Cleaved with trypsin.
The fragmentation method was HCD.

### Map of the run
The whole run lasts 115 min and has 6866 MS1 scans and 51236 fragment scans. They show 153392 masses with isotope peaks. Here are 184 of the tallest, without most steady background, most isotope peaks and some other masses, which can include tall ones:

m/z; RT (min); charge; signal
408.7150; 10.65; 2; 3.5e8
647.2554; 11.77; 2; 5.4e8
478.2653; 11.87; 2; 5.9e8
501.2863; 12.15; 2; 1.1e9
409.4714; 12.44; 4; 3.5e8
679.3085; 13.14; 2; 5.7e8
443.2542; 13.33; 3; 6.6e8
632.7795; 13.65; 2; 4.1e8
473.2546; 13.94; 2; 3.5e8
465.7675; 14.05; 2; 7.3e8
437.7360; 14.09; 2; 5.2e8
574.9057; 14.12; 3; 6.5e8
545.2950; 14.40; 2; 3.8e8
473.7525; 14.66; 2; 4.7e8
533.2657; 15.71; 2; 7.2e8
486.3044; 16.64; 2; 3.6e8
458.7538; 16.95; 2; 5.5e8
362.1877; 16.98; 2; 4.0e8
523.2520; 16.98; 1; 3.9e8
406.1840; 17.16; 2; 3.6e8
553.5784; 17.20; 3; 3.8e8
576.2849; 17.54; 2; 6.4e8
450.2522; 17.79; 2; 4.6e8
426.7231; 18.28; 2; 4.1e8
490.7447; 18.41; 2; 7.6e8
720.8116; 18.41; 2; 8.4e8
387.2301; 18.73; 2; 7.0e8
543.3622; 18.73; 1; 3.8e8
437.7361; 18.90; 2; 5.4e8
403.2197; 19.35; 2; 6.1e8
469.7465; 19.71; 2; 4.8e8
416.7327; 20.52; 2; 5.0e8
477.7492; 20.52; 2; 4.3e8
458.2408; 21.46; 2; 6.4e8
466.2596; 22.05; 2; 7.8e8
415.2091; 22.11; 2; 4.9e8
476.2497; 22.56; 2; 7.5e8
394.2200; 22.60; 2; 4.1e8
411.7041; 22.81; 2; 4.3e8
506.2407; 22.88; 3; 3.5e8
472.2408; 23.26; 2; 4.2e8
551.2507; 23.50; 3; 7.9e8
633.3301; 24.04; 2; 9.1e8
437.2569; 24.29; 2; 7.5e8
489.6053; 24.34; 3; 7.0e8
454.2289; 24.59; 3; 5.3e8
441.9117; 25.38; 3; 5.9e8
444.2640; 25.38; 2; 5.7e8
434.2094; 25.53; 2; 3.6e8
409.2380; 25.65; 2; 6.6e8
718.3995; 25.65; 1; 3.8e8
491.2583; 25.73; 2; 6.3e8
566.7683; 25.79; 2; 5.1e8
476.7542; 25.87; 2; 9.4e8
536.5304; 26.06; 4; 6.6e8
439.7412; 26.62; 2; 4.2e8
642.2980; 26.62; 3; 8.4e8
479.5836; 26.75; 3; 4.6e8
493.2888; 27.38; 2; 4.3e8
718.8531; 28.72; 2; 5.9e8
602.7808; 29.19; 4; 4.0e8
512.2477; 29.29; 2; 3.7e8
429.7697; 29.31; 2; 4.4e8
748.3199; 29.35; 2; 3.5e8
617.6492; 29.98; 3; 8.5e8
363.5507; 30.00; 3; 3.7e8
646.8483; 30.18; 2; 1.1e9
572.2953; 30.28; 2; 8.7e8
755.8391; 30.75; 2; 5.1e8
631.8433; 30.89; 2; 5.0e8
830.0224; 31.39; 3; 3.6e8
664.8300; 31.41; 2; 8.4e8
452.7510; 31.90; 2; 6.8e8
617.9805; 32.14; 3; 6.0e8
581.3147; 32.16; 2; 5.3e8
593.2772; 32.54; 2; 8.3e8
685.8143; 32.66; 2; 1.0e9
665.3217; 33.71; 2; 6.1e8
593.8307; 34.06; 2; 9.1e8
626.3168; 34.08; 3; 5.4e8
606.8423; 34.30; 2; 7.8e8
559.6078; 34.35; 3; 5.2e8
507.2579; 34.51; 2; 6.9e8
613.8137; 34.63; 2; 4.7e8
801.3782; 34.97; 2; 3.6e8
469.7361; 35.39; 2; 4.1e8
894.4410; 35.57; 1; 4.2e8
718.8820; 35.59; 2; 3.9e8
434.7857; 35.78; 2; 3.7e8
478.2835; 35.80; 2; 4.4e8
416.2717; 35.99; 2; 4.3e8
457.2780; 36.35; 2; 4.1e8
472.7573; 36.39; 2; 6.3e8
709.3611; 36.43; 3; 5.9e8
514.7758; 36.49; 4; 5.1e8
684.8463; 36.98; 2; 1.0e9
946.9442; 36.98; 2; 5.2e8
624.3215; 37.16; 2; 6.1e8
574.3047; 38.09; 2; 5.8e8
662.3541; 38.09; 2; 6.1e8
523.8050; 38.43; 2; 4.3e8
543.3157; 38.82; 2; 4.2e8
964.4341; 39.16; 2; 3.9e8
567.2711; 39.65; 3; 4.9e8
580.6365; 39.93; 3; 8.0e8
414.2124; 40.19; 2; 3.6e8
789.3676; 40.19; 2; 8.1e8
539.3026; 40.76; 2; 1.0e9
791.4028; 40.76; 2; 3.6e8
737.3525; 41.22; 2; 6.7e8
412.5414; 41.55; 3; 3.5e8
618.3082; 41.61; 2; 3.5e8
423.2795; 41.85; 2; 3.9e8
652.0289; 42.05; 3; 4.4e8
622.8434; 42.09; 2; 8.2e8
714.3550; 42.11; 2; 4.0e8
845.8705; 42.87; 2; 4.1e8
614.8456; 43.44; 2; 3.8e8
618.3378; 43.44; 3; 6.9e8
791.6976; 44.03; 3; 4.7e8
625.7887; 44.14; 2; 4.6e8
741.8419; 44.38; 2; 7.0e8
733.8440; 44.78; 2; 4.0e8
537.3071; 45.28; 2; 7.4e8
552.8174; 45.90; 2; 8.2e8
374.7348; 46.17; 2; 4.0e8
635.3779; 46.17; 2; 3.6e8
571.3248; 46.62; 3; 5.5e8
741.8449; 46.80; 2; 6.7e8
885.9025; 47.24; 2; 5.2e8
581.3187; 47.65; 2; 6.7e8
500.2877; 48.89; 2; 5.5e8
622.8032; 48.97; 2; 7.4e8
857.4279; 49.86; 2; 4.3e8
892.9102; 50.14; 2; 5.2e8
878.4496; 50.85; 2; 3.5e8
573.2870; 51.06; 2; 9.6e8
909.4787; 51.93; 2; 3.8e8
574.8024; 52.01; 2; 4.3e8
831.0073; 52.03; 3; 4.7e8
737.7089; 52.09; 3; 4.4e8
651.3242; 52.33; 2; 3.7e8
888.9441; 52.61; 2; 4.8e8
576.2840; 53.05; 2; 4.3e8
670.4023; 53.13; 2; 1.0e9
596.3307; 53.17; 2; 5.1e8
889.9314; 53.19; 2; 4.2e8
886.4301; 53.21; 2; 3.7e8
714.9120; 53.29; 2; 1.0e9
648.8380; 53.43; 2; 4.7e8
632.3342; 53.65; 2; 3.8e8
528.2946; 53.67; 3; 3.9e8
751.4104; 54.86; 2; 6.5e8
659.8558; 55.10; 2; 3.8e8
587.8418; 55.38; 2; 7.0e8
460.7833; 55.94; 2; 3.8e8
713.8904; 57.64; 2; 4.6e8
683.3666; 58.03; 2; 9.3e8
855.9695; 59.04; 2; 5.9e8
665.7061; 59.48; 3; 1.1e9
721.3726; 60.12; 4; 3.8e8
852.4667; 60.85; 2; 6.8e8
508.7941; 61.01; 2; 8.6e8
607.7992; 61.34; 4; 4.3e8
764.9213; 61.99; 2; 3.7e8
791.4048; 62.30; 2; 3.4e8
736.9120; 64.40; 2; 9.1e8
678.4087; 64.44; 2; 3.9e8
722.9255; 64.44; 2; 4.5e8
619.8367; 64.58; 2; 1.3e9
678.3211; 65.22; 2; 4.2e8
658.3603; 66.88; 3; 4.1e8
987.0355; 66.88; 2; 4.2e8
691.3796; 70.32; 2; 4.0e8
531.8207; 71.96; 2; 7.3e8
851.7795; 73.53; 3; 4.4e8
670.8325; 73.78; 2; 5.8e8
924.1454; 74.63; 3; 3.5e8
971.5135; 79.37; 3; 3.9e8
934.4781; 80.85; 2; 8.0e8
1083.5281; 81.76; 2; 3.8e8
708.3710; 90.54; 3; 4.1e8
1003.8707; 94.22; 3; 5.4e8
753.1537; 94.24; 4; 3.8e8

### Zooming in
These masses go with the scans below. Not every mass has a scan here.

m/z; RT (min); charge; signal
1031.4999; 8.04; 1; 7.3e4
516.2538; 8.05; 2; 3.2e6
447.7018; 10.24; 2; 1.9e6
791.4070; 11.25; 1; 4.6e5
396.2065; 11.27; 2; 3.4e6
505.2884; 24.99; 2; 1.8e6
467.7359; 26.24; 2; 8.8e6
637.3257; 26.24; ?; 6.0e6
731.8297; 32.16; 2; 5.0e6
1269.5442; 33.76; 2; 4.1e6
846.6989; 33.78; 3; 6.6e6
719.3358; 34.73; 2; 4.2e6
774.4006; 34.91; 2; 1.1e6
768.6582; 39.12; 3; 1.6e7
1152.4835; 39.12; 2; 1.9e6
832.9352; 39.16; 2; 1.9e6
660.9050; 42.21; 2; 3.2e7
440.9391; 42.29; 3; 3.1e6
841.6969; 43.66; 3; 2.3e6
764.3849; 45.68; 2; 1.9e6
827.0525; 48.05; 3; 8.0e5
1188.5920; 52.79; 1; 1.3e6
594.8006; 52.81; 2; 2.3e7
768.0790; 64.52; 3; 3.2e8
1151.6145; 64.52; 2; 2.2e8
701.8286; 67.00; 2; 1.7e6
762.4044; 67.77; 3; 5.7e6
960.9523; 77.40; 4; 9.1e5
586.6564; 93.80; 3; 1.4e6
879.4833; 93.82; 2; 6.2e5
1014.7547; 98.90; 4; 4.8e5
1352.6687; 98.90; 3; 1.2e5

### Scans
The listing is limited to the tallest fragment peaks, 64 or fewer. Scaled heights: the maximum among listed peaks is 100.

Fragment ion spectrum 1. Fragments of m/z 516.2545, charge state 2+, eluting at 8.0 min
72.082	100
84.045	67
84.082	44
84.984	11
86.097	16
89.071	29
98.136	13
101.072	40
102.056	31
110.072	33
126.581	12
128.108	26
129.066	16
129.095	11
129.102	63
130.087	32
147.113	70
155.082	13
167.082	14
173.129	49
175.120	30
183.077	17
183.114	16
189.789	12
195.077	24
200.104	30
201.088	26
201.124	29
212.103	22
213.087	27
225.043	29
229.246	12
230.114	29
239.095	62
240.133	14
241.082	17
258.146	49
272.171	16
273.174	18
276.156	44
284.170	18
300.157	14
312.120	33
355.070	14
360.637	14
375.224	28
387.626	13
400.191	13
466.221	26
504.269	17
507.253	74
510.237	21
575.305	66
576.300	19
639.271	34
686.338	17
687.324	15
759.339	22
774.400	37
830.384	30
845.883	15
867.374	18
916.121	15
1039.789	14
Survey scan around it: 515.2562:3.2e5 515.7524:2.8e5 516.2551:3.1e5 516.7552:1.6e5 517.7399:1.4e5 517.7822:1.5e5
What each peak is:
* 72.08 = immonium V
* 507.25 = prec-H2O++
* 147.11 = y1
* 84.05 = immonium E-H2O
* 575.31 = y5
* 129.10 = y1-H2O
* 258.15 = y2-H2O
* 84.08 = immonium K-NH3
* 276.16 = y2
* 101.07 = a1
* 774.40 = y7
* 639.27 = b6-H2O
* 312.12 = b3-NH3
* 130.09 = y1-NH3
* 102.06 = immonium E
* 200.10 = int AQ
* 230.11 = a2
* 375.22 = y3
* 201.09 = int EA
* 510.24 = b5-H2O
* 686.34 = y6-NH3
* 183.08 = int EA-H2O
* 241.08 = b2-NH3
* 504.27 = y4
* 300.16 = int AEV
What it could be:
1) QEAQAEVEK (confident)

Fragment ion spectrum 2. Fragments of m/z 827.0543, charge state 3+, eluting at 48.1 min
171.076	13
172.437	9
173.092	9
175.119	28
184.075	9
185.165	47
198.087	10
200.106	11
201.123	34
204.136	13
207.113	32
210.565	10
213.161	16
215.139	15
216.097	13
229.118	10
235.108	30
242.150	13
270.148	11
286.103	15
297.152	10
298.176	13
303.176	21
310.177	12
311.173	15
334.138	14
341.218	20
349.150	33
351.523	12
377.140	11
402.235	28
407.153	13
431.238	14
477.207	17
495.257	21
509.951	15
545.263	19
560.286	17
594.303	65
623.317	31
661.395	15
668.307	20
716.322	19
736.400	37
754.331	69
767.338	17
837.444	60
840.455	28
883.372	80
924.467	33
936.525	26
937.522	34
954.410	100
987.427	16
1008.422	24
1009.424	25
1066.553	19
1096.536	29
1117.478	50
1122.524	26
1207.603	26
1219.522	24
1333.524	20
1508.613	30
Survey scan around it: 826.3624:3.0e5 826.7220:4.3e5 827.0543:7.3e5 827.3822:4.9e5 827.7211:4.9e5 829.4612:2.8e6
What each peak is:
* 954.41 = y7
* 883.37 = y6
* 754.33 = y5
* 594.30 = y4
* 1117.48 = y8
* 185.17 = a2
* 175.12 = y1
* 840.46 = b8-H2O
* 303.18 = y2
* 341.22 = b3
* 213.16 = b2
* 431.24 = y3
What it could be:
1) VIQSTVETLSSDTYAEC(cam)YQQR at M+1 (confident)

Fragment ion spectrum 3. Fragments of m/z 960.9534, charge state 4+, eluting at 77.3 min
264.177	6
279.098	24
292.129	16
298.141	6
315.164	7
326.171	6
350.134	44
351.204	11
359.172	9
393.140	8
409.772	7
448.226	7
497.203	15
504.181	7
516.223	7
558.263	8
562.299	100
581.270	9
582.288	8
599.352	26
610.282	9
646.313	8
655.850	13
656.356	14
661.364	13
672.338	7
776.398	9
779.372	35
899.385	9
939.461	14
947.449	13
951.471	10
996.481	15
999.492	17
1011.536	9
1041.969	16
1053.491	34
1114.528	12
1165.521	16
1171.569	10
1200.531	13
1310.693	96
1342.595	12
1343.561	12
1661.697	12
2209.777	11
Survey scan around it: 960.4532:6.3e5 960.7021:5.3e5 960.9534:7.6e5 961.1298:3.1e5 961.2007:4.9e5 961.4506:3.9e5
What each peak is:
* 562.30 = y5
* 350.13 = int DYA
* 1053.49 = y10
* 996.48 = y9
* 939.46 = y8
* 661.36 = y6
* 1200.53 = b20-NH3++
* 351.20 = y3
* 951.47 = b8
* 776.40 = y7
* 359.17 = int FPN
* 582.29 = y11-H2O++
* 393.14 = int GGYD
* 646.31 = y12-H2O++
* 448.23 = y4-NH3
What it could be:
1) LTYQSFPNLLFHC(cam)ESEDYATIQQGGYDVPNFGK at M+2 (likely)

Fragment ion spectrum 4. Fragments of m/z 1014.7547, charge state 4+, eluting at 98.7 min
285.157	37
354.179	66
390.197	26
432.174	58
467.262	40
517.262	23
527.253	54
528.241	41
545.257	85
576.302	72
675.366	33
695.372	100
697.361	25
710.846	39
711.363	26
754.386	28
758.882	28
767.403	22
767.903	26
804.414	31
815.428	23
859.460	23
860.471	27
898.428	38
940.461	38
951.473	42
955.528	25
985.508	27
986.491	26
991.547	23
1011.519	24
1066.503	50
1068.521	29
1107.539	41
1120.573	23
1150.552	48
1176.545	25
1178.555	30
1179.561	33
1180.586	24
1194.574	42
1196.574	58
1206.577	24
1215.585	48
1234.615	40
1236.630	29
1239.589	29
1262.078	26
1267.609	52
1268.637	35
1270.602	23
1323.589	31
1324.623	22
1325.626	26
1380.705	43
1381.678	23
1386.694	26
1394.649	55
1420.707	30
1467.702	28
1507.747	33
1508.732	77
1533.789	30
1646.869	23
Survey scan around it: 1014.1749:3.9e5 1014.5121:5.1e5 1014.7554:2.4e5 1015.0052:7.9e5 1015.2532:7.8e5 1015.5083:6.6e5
What each peak is:
* 695.37 = int PQQILD
* 545.26 = b5
* 1508.73 = y12
* 354.18 = int PQQ
* 1196.57 = y9
* 432.17 = b4
* 527.25 = y4
* 1267.61 = y10
* 1150.55 = y19++
* 1380.71 = y11
* 467.26 = int LPQQ
* 940.46 = y7
* 898.43 = b8
* 1179.56 = y9-NH3
* 1178.56 = y9-H2O
* 1068.52 = y8
* 754.39 = y6
* 985.51 = y16++
* 1386.69 = b12
* 1011.52 = b9
* 1206.58 = y20-NH3++
* 517.26 = a5
* 1270.60 = y21-NH3++
What it could be:
1) STENLPQQILDFLQESNEFNSIQLAQQWNLDHQK (probable)

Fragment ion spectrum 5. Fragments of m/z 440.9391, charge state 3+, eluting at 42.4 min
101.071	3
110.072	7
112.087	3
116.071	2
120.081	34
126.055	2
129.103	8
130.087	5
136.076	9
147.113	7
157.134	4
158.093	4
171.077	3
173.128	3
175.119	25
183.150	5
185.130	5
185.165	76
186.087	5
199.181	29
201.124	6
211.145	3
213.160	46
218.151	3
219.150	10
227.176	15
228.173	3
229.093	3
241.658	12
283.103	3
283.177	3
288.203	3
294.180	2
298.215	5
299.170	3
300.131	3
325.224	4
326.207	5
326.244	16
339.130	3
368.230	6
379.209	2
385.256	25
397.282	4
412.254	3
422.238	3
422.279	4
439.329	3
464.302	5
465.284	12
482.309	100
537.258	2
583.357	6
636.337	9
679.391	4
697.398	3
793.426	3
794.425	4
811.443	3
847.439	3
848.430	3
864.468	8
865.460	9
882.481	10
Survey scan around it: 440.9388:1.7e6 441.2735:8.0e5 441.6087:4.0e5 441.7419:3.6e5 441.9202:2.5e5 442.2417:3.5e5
What each peak is:
* 482.31 = y4
* 185.17 = a2
* 213.16 = b2
* 199.18 = int II-CO
* 175.12 = y1
* 385.26 = y3
* 326.24 = b3
* 227.18 = int II
* 241.66 = y4++
* 465.28 = y4-NH3
* 882.48 = y8
* 865.46 = y8-NH3
* 864.47 = y8-H2O
* 583.36 = y5
* 368.23 = y3-NH3
* 186.09 = int AN
* 185.13 = int IA
* 298.22 = int IIA
* 464.30 = y4-H2O
* 183.15 = int PL-CO
* 157.13 = int IA-CO
* 397.28 = int VIIA
* 679.39 = y6-H2O
* 158.09 = y1-NH3
* 811.44 = y7
* 412.25 = int IIAN
* 793.43 = y7-H2O
* 439.33 = b4
* 697.40 = y6
* 211.15 = int PL
* 229.09 = int NN
* 299.17 = int IAN
* 283.18 = y5-H2O++
* 300.13 = int ANN
* 288.20 = y2
* 112.09 = immonium R-NH3
What it could be:
1) LVIIANNTPPLR (confident)

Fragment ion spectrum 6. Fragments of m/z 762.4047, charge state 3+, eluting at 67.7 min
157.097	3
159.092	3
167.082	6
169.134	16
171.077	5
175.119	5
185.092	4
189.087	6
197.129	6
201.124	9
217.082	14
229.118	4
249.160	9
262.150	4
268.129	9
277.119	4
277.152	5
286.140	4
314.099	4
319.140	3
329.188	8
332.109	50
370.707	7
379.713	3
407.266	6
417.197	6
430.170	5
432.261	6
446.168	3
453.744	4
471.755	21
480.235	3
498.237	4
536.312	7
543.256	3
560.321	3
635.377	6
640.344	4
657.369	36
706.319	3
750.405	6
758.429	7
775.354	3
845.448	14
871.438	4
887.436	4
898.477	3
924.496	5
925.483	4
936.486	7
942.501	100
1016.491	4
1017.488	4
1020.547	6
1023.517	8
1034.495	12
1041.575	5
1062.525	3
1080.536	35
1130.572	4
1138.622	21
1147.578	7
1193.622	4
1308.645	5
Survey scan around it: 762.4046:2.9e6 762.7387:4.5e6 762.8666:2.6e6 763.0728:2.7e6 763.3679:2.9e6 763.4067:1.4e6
What each peak is:
* 942.50 = y9
* 657.37 = y6
* 1138.62 = y11
* 471.76 = y9++
* 169.13 = int PV-CO
* 845.45 = y8
* 1034.50 = b10
* 201.12 = int LS
* 249.16 = a2
* 268.13 = int PST-H2O
* 329.19 = y6++
* 1147.58 = b11
* 370.71 = y7-H2O++
* 167.08 = int PS-H2O
* 407.27 = int LPVP
* 189.09 = int ST
* 432.26 = y4
* 197.13 = int PV
* 171.08 = int ST-H2O
* 175.12 = y1
* 924.50 = y9-H2O
* 1041.58 = y10
* 430.17 = int FN(-nh3)GQ
* 277.15 = b2
* 286.14 = int PST
* 640.34 = y6-NH3
* 1017.49 = b10-H2O isotope
* 925.48 = y9-NH3
* 1016.49 = b10-H2O
* 185.09 = int PS
* 262.15 = y2
* 560.32 = y5
* 706.32 = b6
* 157.10 = int PS-CO
* 379.71 = y7++
What it could be:
1) YLFN(-nh3)GQLSAGLPVPSTPQGISR (possible)
2) YLFNGQ(-nh3)LSAGLPVPSTPQGISR (unlikely)

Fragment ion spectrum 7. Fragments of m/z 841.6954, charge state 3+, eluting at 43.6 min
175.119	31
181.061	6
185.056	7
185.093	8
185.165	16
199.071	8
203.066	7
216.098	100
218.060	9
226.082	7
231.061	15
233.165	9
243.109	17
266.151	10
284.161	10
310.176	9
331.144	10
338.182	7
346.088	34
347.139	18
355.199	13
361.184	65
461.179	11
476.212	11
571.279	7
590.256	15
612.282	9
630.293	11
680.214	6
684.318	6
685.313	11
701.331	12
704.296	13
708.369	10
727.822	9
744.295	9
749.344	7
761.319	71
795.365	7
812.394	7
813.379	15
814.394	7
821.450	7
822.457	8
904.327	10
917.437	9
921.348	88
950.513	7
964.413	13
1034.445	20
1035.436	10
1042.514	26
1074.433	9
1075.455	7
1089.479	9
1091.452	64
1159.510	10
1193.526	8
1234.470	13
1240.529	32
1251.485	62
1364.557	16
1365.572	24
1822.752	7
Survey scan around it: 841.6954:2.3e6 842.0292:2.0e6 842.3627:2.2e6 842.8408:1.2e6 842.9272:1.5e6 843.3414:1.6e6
What each peak is:
* 216.10 = b2
* 921.35 = y8
* 761.32 = y7
* 361.18 = y3
* 1091.45 = y10
* 1251.49 = y11
* 175.12 = y1
* 1365.57 = y12 isotope
* 347.14 = b3
* 1364.56 = y12
* 590.26 = y5
* 355.20 = int PSVA
* 704.30 = y6
* 1234.47 = y11-NH3
* 701.33 = b7
* 461.18 = y8++
* 630.29 = b6
* 476.21 = y4
* 266.15 = int PSV-H2O
* 1159.51 = b11
* 904.33 = y8-NH3
* 284.16 = int PSV
* 331.14 = int LC(cam)G
* 1074.43 = y10-NH3
* 612.28 = b6-H2O
* 744.30 = y7-NH3
* 218.06 = int C(cam)G
* 199.07 = b2-NH3
* 185.09 = int PS
* 1822.75 = y16
What it could be:
1) TNMPSVASQN(deam)QLC(cam)GLC(cam)GNNDGER (possible)
2) TNMPSVASQ(deam)NQLC(cam)GLC(cam)GNNDGER (unlikely)
3) TNMPSVASQNQ(deam)LC(cam)GLC(cam)GNNDGER (unlikely)

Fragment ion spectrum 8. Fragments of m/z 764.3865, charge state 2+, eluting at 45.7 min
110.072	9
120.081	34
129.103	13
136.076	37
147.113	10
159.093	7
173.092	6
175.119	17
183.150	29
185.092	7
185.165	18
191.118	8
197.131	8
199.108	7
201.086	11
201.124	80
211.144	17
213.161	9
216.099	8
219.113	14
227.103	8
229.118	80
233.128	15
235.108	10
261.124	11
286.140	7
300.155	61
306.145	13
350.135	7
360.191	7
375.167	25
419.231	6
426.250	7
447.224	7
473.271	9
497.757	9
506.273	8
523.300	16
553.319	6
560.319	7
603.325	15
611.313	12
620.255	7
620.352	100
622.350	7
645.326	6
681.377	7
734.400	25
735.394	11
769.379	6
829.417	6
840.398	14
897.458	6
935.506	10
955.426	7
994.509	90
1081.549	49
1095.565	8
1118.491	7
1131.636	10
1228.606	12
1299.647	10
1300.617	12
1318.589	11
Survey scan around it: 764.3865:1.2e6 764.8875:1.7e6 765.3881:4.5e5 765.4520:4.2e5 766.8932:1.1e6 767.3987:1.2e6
What each peak is:
* 620.35 = y6
* 994.51 = y9
* 229.12 = b2
* 201.12 = a2
* 300.16 = b3
* 1081.55 = y10
* 136.08 = immonium Y
* 120.08 = immonium F
* 734.40 = y7
* 375.17 = int PYN
* 175.12 = y1
* 523.30 = y5
* 233.13 = int PY-CO
* 603.33 = y6-NH3
* 219.11 = int AF
* 306.15 = int AFS
* 1228.61 = y11
* 261.12 = int PY
* 235.11 = int FS
* 1299.65 = y12
* 497.76 = y9++
* 506.27 = y5-NH3
* 191.12 = int AF-CO
* 185.09 = int SP
* 426.25 = y4
* 447.22 = b4
* 419.23 = a4
* 897.46 = y8
What it could be:
1) DIAFSPYNPPPGPR (confident)

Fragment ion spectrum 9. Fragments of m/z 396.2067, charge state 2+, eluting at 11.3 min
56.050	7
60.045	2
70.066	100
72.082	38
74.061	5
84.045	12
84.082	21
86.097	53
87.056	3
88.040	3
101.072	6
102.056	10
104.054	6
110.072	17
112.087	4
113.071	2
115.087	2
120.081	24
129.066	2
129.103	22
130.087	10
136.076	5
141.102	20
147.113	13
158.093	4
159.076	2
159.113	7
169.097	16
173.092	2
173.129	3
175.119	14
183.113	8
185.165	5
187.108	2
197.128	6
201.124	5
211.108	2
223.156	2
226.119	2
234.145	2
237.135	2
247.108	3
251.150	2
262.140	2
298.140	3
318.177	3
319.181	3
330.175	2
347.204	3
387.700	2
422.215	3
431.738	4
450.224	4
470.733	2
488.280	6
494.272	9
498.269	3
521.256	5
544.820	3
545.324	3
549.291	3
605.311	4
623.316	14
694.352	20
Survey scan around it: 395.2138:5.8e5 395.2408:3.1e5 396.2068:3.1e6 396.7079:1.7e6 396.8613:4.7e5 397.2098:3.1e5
What each peak is:
* 70.07 = immonium P
* 120.08 = immonium F
* 694.35 = y6
* 141.10 = a2
* 169.10 = b2
* 623.32 = y5
* 175.12 = y1
* 84.05 = immonium E-H2O
* 102.06 = immonium E
* 494.27 = y4
* 74.06 = immonium T
* 112.09 = immonium R-NH3
* 605.31 = y5-H2O
* 158.09 = y1-NH3
* 347.20 = y3
* 298.14 = b3
* 173.09 = int TA
* 330.18 = y3-NH3
What it could be:
1) PAEFTAR (probable)

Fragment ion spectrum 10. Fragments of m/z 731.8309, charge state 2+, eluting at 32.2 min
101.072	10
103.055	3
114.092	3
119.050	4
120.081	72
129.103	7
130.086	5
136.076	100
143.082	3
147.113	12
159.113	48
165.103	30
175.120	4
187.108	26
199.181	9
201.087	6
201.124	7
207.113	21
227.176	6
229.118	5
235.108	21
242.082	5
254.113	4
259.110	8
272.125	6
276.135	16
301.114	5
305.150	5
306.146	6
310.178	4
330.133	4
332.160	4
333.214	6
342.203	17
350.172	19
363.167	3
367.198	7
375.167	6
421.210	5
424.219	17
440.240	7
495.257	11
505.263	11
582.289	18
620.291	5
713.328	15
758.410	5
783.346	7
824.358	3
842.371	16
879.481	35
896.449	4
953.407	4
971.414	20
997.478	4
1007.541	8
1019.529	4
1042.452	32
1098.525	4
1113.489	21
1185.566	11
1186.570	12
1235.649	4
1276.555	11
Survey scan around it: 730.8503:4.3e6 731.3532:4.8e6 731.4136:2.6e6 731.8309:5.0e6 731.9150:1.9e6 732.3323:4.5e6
What each peak is:
* 136.08 = immonium Y
* 159.11 = a2
* 1042.45 = y10
* 187.11 = b2
* 207.11 = int YA-CO
* 1113.49 = y11
* 235.11 = int YA
* 971.41 = y9
* 350.17 = b3
* 582.29 = y6
* 424.22 = y4
* 842.37 = y8
* 713.33 = y7
* 147.11 = y1
* 495.26 = y5
* 1276.56 = y12
* 129.10 = y1-H2O
* 367.20 = y3
* 201.09 = int AE
* 306.15 = int YAA
* 272.13 = int AAE
* 421.21 = b4
* 130.09 = y1-NH3
* 332.16 = b3-H2O
* 310.18 = y2
* 254.11 = int AAE-H2O
* 953.41 = y9-H2O
* 143.08 = int AA
* 824.36 = y8-H2O
What it could be:
1) SVYAAEEMSAGGYK (confident)
Likely also present: ILDIQPTQIHQR [z=2] - y1 175.12, b2 227.18, b3 342.20, y3 440.24, y7 879.48, y8 1007.54, y10 1235.65

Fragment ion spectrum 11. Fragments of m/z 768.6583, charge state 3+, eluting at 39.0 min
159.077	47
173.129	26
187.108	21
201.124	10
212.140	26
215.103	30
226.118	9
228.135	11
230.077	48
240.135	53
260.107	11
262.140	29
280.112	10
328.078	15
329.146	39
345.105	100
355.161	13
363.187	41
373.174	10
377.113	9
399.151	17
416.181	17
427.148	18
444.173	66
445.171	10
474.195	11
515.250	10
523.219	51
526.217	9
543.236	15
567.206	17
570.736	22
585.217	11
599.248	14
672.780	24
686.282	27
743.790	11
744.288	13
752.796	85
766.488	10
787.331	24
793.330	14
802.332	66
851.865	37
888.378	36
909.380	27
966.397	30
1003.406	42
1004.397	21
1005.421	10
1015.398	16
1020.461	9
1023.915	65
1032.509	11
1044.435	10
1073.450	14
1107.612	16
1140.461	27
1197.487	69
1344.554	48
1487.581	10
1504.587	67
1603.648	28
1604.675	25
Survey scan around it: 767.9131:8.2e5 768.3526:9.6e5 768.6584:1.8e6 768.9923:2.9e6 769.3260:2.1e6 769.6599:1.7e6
What each peak is:
* 345.11 = int DND
* 752.80 = y12++
* 1197.49 = y10
* 1504.59 = y12
* 444.17 = int VDND
* 802.33 = y13++
* 1023.92 = y17++
* 240.14 = b3-H2O
* 523.22 = y4
* 230.08 = int DN
* 1344.55 = y11
* 159.08 = b2
* 1003.41 = y8
* 363.19 = y3
* 329.15 = int VDN
* 851.87 = y14++
* 888.38 = y7
* 966.40 = y16++
* 215.10 = int VD
* 262.14 = y2
* 1603.65 = y13
* 909.38 = y15++
* 1140.46 = y9
* 686.28 = y5
* 173.13 = int TV-CO
* 787.33 = y6
* 672.78 = y11++
* 570.74 = y9++
* 187.11 = int VD-CO
* 1015.40 = y17-NH3++
* 599.25 = y10++
* 1073.45 = y18++
* 793.33 = y13-H2O++
* 355.16 = b4-H2O
* 744.29 = y12-NH3++
* 585.22 = b6-NH3
* 260.11 = int VC(cam)
* 743.79 = y12-H2O++
* 373.17 = b4
* 201.12 = int TV
* 377.11 = int C(cam)TD
What it could be:
1) GTVDNDVVC(cam)FGHDTTYC(cam)TDK (confident)

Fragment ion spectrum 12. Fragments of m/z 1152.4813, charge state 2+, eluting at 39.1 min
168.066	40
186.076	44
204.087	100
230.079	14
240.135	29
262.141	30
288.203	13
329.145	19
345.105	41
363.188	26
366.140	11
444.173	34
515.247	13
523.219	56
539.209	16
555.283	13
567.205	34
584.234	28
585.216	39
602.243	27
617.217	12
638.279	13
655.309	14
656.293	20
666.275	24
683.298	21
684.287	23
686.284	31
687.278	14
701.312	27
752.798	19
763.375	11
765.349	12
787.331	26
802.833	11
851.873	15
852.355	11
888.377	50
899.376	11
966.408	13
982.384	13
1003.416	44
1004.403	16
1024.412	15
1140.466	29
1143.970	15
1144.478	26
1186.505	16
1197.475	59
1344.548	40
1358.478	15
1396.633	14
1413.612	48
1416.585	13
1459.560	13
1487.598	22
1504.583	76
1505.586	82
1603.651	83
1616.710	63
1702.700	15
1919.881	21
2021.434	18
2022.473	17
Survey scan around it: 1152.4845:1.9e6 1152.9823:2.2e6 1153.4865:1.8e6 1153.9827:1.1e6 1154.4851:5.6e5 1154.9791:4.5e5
The same neutral mass as scan 11, at another charge and at about the same time. The peaks in common include scan 11's y9, y10, y11, y12, y12++, y13, y14++ and y16++.
What each peak is:
* 1603.65 = y13
* 1505.59 = y12 isotope
* 1504.58 = y12
* 1197.48 = y10
* 523.22 = y4
* 888.38 = y7
* 1003.42 = y8
* 345.11 = int DND
* 1344.55 = y11
* 585.22 = b6-NH3
* 444.17 = int VDND
* 686.28 = y5
* 262.14 = y2
* 1140.47 = y9
* 240.14 = b3-H2O
* 584.23 = b6-H2O
* 602.24 = b6
* 701.31 = b7
* 363.19 = y3
* 1144.48 = prec-NH3++ isotope
* 787.33 = y6
* 684.29 = b7-NH3
* 683.30 = b7-H2O
* 752.80 = y12++
* 329.15 = int VDN
* 1143.97 = prec-NH3++
* 851.87 = y14++
* 230.08 = int DN
* 1416.59 = b13
* 966.41 = y16++
What it could be:
1) GTVDNDVVC(cam)FGHDTTYC(cam)TDK (confident)

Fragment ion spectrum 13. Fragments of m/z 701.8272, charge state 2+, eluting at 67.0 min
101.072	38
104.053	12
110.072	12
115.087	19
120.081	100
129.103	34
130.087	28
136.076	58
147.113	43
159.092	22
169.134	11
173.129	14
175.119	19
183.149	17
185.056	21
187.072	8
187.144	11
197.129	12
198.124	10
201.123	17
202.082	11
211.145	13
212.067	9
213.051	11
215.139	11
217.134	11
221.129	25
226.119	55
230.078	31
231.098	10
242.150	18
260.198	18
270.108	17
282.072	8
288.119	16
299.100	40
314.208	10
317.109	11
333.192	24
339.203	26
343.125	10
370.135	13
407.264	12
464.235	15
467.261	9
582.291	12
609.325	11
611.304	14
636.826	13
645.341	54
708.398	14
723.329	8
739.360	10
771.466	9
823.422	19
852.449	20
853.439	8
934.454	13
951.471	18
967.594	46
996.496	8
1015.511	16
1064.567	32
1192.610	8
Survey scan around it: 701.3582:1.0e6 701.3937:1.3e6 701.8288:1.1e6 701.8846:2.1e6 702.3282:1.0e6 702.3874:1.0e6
What each peak is:
* 120.08 = immonium F
* 136.08 = immonium Y
* 147.11 = y1
* 299.10 = b3-H2O
* 101.07 = immonium Q
* 129.10 = y1-H2O
* 230.08 = b2
* 130.09 = y1-NH3
* 333.19 = y2
* 159.09 = immonium W
* 852.45 = y6
* 1015.51 = y7
* 464.24 = y3
* 611.30 = y4
* 370.14 = b4-H2O
* 104.05 = immonium M
* 213.05 = b2-NH3
* 317.11 = b3
* 202.08 = a2
* 739.36 = y5
* 212.07 = b2-H2O
What it could be:
1) DNSAYLQFMWK (confident)
Likely also present: IPQLQDVSDFLK [z=2] - b2 211.15, y2 260.20, b3 339.20, y3 407.26, y5 609.33, y6 708.40, y7 823.42, b9 996.50, y9 1064.57

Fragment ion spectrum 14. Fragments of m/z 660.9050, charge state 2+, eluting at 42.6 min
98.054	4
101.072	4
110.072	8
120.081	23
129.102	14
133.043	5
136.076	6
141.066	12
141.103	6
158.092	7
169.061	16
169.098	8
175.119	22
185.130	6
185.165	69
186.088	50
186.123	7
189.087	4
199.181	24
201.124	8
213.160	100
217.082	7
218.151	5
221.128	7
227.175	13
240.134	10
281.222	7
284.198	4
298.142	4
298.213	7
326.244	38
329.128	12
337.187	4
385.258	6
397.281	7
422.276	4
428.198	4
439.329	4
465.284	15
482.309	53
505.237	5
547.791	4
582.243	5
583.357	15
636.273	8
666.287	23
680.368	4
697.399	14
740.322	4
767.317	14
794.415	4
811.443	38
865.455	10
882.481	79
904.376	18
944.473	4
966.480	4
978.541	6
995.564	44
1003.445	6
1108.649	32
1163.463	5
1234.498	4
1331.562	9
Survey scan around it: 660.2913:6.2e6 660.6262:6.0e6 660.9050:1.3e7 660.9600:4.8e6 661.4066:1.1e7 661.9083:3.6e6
The same neutral mass as scan 5, at another charge and at about the same time. Recurring here: scan 5's b4, y1, y3, y4, y5, y6, y7 and y8.
What each peak is:
* 213.16 = b2
* 882.48 = y8
* 185.17 = a2
* 482.31 = y4
* 995.56 = y9
* 326.24 = b3
* 811.44 = y7
* 1108.65 = y10
* 199.18 = int II-CO
* 175.12 = y1
* 465.28 = y4-NH3
* 583.36 = y5
* 697.40 = y6
* 227.18 = int II
* 865.46 = y8-NH3
* 158.09 = y1-NH3
* 397.28 = int VIIA
* 298.21 = int IIA
* 385.26 = y3
* 185.13 = int IA
* 978.54 = y9-NH3
* 794.42 = y7-NH3
* 439.33 = b4
* 680.37 = y6-NH3
What it could be:
1) LVIIANNTPPLR (confident)
Likely also present: ANVDTFPAC(cam)VHMMSNER [z=3] - b2 186.09, y4 505.24, y6 767.32, y7 904.38, y8 1003.45, y11 1331.56

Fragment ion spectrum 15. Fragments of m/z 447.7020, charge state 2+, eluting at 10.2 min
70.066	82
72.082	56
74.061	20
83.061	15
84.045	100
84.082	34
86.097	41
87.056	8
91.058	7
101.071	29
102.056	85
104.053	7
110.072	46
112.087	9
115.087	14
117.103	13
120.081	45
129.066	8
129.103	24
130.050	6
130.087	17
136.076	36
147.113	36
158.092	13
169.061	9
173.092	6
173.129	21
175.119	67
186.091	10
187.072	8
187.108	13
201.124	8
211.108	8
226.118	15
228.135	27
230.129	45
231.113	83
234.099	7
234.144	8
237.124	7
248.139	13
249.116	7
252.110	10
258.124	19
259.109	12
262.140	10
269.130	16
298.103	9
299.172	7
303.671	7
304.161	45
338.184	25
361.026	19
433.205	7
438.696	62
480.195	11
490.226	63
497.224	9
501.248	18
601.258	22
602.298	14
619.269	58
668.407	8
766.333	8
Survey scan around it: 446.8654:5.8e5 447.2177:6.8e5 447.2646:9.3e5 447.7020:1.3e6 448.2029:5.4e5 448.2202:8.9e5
What each peak is:
* 84.05 = immonium E-H2O
* 102.06 = immonium E
* 175.12 = y1
* 490.23 = y4
* 438.70 = prec-H2O++
* 619.27 = y5
* 120.08 = immonium F
* 304.16 = y2
* 101.07 = a1
* 601.26 = y5-H2O
* 258.12 = b2-H2O
* 248.14 = a2
* 158.09 = y1-NH3
* 259.11 = b2-NH3
* 112.09 = immonium R-NH3
* 766.33 = y6
* 433.21 = y3
What it could be:
1) QFEGEER (confident)

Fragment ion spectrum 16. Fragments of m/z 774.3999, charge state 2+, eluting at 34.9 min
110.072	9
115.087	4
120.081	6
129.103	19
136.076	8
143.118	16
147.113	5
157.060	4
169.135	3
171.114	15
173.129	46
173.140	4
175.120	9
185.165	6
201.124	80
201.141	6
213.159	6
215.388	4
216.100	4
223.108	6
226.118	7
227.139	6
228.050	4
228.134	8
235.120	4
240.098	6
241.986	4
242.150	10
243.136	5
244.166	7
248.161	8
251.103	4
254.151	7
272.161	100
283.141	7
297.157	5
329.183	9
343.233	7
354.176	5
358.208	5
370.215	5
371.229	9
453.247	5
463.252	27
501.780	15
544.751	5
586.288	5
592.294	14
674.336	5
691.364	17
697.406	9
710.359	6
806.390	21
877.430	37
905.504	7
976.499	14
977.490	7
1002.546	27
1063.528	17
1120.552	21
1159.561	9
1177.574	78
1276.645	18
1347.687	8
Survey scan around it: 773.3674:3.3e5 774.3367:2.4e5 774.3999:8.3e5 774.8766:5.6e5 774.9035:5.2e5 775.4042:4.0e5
What each peak is:
* 272.16 = b3
* 201.12 = b2
* 1177.57 = y12
* 173.13 = a2
* 877.43 = y8
* 463.25 = y4
* 1120.55 = y11
* 806.39 = y7
* 129.10 = y1-H2O
* 1276.65 = y13
* 691.36 = y6
* 1063.53 = y10
* 143.12 = int AV-CO
* 171.11 = int AV
* 592.29 = y5
* 976.50 = y9
* 371.23 = b4
* 1159.56 = y12-H2O
* 1347.69 = y14
* 228.13 = int AVG
* 248.16 = y2
* 343.23 = a4
* 254.15 = b3-H2O
* 244.17 = a3
* 147.11 = y1
* 674.34 = y14++
* 358.21 = y3-H2O
* 216.10 = int SQ
What it could be:
1) SLAVGGSVADVESQTK (confident)

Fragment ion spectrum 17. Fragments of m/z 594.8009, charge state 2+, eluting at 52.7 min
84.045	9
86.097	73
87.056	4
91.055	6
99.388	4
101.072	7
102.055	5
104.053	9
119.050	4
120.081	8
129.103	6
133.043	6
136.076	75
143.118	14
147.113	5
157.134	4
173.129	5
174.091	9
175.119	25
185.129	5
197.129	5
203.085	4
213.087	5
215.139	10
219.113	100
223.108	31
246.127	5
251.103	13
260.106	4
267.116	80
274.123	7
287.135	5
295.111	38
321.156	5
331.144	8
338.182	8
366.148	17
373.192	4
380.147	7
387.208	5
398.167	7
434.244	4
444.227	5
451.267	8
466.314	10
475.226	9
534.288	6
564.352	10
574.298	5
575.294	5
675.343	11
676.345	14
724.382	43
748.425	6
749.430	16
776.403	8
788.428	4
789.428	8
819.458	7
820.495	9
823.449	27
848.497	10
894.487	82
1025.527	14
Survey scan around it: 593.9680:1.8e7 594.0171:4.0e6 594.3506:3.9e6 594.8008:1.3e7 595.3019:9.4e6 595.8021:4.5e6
What each peak is:
* 894.49 = y7
* 267.12 = a2
* 136.08 = immonium Y
* 86.10 = immonium L/I
* 724.38 = y5
* 295.11 = b2
* 823.45 = y6
* 175.12 = y1
* 366.15 = b3
* 1025.53 = y8
* 564.35 = y4
* 104.05 = immonium M
* 338.18 = y2
* 451.27 = y3
* 331.14 = int AVC(cam)
* 274.12 = int C(cam)L
* 133.04 = immonium C(cam)
* 321.16 = y2-NH3
* 387.21 = int C(cam)LL
* 246.13 = int C(cam)L-CO
* 444.23 = int AVC(cam)L
* 373.19 = int VC(cam)L
* 203.09 = int MA
* 434.24 = y3-NH3
* 260.11 = int VC(cam)
What it could be:
1) YMAVC(cam)LLYR (confident)

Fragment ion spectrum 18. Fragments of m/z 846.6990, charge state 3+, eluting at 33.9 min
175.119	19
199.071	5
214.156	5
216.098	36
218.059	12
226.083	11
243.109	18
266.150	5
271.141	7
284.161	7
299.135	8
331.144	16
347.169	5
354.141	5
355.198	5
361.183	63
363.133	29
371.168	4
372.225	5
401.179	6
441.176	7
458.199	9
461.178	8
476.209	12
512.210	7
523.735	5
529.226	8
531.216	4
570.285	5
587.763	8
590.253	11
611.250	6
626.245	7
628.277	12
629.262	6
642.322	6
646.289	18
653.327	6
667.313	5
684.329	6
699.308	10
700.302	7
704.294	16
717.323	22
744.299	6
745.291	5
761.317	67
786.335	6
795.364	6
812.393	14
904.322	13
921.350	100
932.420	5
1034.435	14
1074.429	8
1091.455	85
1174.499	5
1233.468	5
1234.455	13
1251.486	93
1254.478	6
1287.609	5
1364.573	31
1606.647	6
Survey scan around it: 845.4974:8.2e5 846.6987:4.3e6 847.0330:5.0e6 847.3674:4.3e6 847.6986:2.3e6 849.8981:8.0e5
What each peak is:
* 921.35 = y8
* 1251.49 = y11
* 1091.46 = y10
* 761.32 = y7
* 361.18 = y3
* 216.10 = b2
* 1364.57 = y12
* 363.13 = b3
* 717.32 = b7
* 175.12 = y1
* 646.29 = b6
* 243.11 = int QN
* 331.14 = int LC(cam)G
* 704.29 = y6
* 1034.44 = y9
* 1234.46 = y11-NH3
* 904.32 = y8-NH3
* 628.28 = b6-H2O
* 476.21 = y4
* 218.06 = int C(cam)G
* 590.25 = y5
* 699.31 = b7-H2O
* 458.20 = y4-H2O
* 1074.43 = y10-NH3
* 299.14 = b3-CH4SO
* 461.18 = y8++
* 700.30 = b7-NH3
* 284.16 = int PSV
* 626.25 = y11++
* 629.26 = b6-NH3
* 401.18 = int ASQN
* 744.30 = y7-NH3
* 653.33 = b7-CH4SO
* 932.42 = b9
* 355.20 = int PSVA
* 266.15 = int PSV-H2O
* 1233.47 = y11-H2O
* 199.07 = b2-NH3
* 1287.61 = b12
* 570.29 = int PSVASQ
* 371.17 = int QNQ
What it could be:
1) TNM(ox)PSVASQNQLC(cam)GLC(cam)GNNDGER (confident)

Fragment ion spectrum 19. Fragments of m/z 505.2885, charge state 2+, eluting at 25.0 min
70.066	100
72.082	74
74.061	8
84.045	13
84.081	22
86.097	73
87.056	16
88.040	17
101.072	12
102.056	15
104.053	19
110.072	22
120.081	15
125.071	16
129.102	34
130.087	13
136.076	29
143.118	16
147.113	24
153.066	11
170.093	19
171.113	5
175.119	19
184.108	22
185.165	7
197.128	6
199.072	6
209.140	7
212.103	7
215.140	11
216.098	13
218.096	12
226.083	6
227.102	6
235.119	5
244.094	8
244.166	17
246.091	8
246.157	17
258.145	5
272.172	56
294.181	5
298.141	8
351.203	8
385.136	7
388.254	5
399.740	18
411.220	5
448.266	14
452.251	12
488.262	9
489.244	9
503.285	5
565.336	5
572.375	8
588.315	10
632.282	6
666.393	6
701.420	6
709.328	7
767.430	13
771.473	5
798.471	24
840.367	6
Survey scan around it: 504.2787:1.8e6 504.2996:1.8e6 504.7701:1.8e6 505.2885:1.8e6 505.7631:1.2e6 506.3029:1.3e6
What each peak is:
* 70.07 = immonium P
* 86.10 = immonium L/I
* 129.10 = y1-H2O
* 798.47 = y7
* 147.11 = y1
* 184.11 = a2
* 84.08 = immonium K-NH3
* 399.74 = y7++
* 87.06 = a1
* 102.06 = immonium E
* 448.27 = y8++
* 130.09 = y1-NH3
* 84.05 = immonium E-H2O
* 101.07 = immonium Q
* 298.14 = int PEA
* 572.38 = y5
* 212.10 = b2
* 701.42 = y6
* 388.25 = y3
What it could be:
1) NPPEAIQLK (confident)

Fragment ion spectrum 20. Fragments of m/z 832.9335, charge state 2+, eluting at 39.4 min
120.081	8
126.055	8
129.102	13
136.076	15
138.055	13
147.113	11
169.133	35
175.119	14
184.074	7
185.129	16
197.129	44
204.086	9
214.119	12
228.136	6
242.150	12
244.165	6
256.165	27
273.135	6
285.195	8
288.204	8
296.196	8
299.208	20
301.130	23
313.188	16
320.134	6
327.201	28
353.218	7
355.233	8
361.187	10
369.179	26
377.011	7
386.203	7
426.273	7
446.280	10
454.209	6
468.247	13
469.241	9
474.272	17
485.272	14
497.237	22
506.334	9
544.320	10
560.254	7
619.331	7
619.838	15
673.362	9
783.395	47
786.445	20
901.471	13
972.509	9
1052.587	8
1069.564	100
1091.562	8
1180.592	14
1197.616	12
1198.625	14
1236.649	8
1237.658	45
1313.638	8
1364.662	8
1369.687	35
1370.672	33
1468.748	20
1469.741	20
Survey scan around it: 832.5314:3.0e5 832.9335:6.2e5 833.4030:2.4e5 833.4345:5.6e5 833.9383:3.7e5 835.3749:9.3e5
What each peak is:
* 1069.56 = y9
* 783.40 = y14++
* 197.13 = b2
* 1369.69 = y12
* 169.13 = a2
* 369.18 = int PVGD
* 497.24 = int PVGDQ
* 786.45 = y6
* 1469.74 = y13 isotope
* 1468.75 = y13
* 175.12 = y1
* 1180.59 = y10-NH3
* 1198.63 = y10 isotope
* 901.47 = y7
* 468.25 = b5
* 1197.62 = y10
* 242.15 = int QI
* 544.32 = y4
* 972.51 = y8
* 673.36 = y5
* 296.20 = b3
* 288.20 = y2
* 353.22 = b4
What it could be:
1) VPVGDQPADIEQQIR (confident)

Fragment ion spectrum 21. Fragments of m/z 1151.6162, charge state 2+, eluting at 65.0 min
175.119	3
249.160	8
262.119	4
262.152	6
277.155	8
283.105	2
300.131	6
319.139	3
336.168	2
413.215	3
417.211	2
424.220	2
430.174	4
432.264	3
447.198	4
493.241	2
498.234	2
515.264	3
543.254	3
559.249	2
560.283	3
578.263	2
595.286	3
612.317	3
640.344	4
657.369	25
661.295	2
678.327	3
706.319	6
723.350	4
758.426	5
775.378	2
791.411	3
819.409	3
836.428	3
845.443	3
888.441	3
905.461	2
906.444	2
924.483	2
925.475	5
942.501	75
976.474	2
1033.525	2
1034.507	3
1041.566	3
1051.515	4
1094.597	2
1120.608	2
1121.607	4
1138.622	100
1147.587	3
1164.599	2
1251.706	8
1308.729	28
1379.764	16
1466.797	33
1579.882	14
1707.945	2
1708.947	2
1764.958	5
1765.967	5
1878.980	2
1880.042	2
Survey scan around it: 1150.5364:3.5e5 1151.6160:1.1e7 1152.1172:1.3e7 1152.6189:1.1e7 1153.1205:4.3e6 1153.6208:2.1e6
What each peak is:
* 1138.62 = y11
* 942.50 = y9
* 1466.80 = y15
* 1308.73 = y13
* 657.37 = y6
* 1379.76 = y14
* 1579.88 = y16
* 1251.71 = y12
* 277.16 = b2
* 249.16 = a2
* 706.32 = b6-NH3
* 300.13 = int NGQ
* 262.15 = y2
* 1765.97 = y18 isotope
* 925.48 = y9-NH3
* 758.43 = y7
* 1764.96 = y18
* 1121.61 = y11-NH3
* 723.35 = b6
* 1051.52 = b10
* 262.12 = int FN
* 447.20 = int FNGQ
* 640.34 = y6-NH3
* 1034.51 = b10-NH3
* 319.14 = int FNG
* 819.41 = b7-NH3
* 1041.57 = y10
* 432.26 = y4
* 836.43 = b7
* 413.22 = int NGQL
* 175.12 = y1
* 845.44 = y8
* 595.29 = b5
* 1147.59 = b11-NH3
* 1708.95 = y17 isotope
* 1164.60 = b11
* 1120.61 = y11-H2O
* 924.48 = y9-H2O
* 905.46 = b8-H2O
* 578.26 = b5-NH3
* 906.44 = b8-NH3
* 1878.98 = y19
* 1033.53 = b10-H2O
* 976.47 = b9-H2O
* 1707.95 = y17
* 424.22 = b3
What it could be:
1) YLFNGQLSAGLPVPSTPQGISR (confident)

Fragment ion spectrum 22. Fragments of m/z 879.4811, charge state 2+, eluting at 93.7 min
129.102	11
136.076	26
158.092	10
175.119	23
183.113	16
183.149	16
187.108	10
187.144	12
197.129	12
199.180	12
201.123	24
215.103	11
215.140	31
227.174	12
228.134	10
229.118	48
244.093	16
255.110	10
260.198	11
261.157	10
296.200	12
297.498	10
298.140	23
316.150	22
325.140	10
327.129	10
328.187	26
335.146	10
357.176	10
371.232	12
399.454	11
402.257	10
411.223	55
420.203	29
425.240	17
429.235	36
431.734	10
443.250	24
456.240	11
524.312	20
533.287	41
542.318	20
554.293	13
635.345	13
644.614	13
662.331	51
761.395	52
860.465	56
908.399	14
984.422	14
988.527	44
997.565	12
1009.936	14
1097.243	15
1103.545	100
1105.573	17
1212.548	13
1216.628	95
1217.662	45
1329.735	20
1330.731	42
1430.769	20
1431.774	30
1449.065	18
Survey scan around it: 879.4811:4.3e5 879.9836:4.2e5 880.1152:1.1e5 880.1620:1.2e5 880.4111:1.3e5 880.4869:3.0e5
What each peak is:
* 1103.55 = y9
* 1216.63 = y10
* 860.47 = y7
* 411.22 = b4-H2O
* 761.40 = y6
* 662.33 = y5
* 229.12 = b2
* 988.53 = y8
* 533.29 = y4
* 429.24 = b4
* 215.14 = int TL
* 1431.77 = y12 isotope
* 420.20 = y3
* 328.19 = b3
* 201.12 = a2
* 443.25 = int TLLD
* 298.14 = int DVT-H2O
* 175.12 = y1
* 316.15 = int DVT
* 542.32 = b5
* 1329.74 = y11
* 1430.77 = y12
* 524.31 = b5-H2O
* 244.09 = int DQ
* 997.57 = b9
* 187.14 = int TL-CO
* 227.17 = int LL
* 197.13 = int TL-H2O
* 199.18 = int LL-CO
* 215.10 = int DV
* 158.09 = y1-NH3
* 228.13 = int QV
* 187.11 = int DV-CO
* 357.18 = int LDQ
What it could be:
1) IDVTLLDQVVEIMNR (confident)

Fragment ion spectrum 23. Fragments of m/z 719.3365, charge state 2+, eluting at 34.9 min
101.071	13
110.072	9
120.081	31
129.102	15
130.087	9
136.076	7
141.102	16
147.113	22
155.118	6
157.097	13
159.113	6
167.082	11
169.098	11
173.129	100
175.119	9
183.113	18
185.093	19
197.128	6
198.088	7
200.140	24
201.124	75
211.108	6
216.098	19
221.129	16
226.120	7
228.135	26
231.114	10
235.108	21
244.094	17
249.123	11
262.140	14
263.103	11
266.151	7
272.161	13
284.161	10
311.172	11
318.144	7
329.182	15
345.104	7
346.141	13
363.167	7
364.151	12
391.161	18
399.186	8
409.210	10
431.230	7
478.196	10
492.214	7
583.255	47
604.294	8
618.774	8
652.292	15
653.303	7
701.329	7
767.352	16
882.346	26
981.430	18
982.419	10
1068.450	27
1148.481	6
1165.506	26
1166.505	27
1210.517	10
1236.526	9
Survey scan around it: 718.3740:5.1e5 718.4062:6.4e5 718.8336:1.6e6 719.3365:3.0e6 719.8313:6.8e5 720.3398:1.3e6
What each peak is:
* 173.13 = a2
* 201.12 = b2
* 583.26 = y10++
* 120.08 = immonium F
* 1068.45 = y9
* 1166.51 = y10 isotope
* 1165.51 = y10
* 882.35 = y7
* 147.11 = y1
* 235.11 = int FD-CO
* 185.09 = int PS
* 216.10 = int NE-CO
* 183.11 = b2-H2O
* 391.16 = int NEF
* 244.09 = int NE
* 767.35 = b8-H2O
* 141.10 = int AP-CO
* 129.10 = y1-H2O
* 652.29 = y5
* 262.14 = y2
* 157.10 = int PS-CO
* 272.16 = b3
* 263.10 = int FD
* 167.08 = int PS-H2O
* 169.10 = int AP
* 409.21 = y3
* 284.16 = int PSV
* 130.09 = y1-NH3
* 399.19 = int PSVD
* 618.77 = y11++
* 266.15 = int PSV-H2O
* 345.10 = int DDN
* 1148.48 = y10-NH3
What it could be:
1) SIAPSVDDNEFDK at M+1 (probable)

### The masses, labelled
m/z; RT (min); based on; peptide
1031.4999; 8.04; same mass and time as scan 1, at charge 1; QEAQAEVEK
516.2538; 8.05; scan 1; QEAQAEVEK
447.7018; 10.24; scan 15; QFEGEER
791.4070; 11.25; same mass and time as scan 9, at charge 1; PAEFTAR
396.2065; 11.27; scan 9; PAEFTAR
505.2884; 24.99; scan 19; NPPEAIQLK
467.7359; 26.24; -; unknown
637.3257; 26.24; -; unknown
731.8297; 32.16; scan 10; SVYAAEEMSAGGYK
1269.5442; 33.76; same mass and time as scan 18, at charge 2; TNM(ox)PSVASQNQLC(cam)GLC(cam)GNNDGER
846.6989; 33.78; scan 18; TNM(ox)PSVASQNQLC(cam)GLC(cam)GNNDGER
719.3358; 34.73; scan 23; SIAPSVDDNEFDK at M+1
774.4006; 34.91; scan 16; SLAVGGSVADVESQTK
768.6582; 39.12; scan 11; GTVDNDVVC(cam)FGHDTTYC(cam)TDK
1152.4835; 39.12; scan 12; GTVDNDVVC(cam)FGHDTTYC(cam)TDK
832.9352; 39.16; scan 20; VPVGDQPADIEQQIR
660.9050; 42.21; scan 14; LVIIANNTPPLR
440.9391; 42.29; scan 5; LVIIANNTPPLR
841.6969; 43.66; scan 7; TNMPSVASQN(deam)QLC(cam)GLC(cam)GNNDGER (site uncertain)
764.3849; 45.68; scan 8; DIAFSPYNPPPGPR
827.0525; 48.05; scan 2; VIQSTVETLSSDTYAEC(cam)YQQR at M+1
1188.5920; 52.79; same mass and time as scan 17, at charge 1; YMAVC(cam)LLYR
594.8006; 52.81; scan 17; YMAVC(cam)LLYR
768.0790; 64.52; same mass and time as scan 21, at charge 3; YLFNGQLSAGLPVPSTPQGISR
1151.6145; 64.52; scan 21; YLFNGQLSAGLPVPSTPQGISR
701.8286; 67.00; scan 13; DNSAYLQFMWK
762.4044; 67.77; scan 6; YLFN(-nh3)GQLSAGLPVPSTPQGISR (uncertain)
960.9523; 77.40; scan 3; LTYQSFPNLLFHC(cam)ESEDYATIQQGGYDVPNFGK at M+2 (uncertain)
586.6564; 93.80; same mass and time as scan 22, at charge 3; IDVTLLDQVVEIMNR
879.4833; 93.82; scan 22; IDVTLLDQVVEIMNR
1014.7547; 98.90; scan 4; STENLPQQILDFLQESNEFNSIQLAQQWNLDHQK
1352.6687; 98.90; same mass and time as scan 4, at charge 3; STENLPQQILDFLQESNEFNSIQLAQQWNLDHQK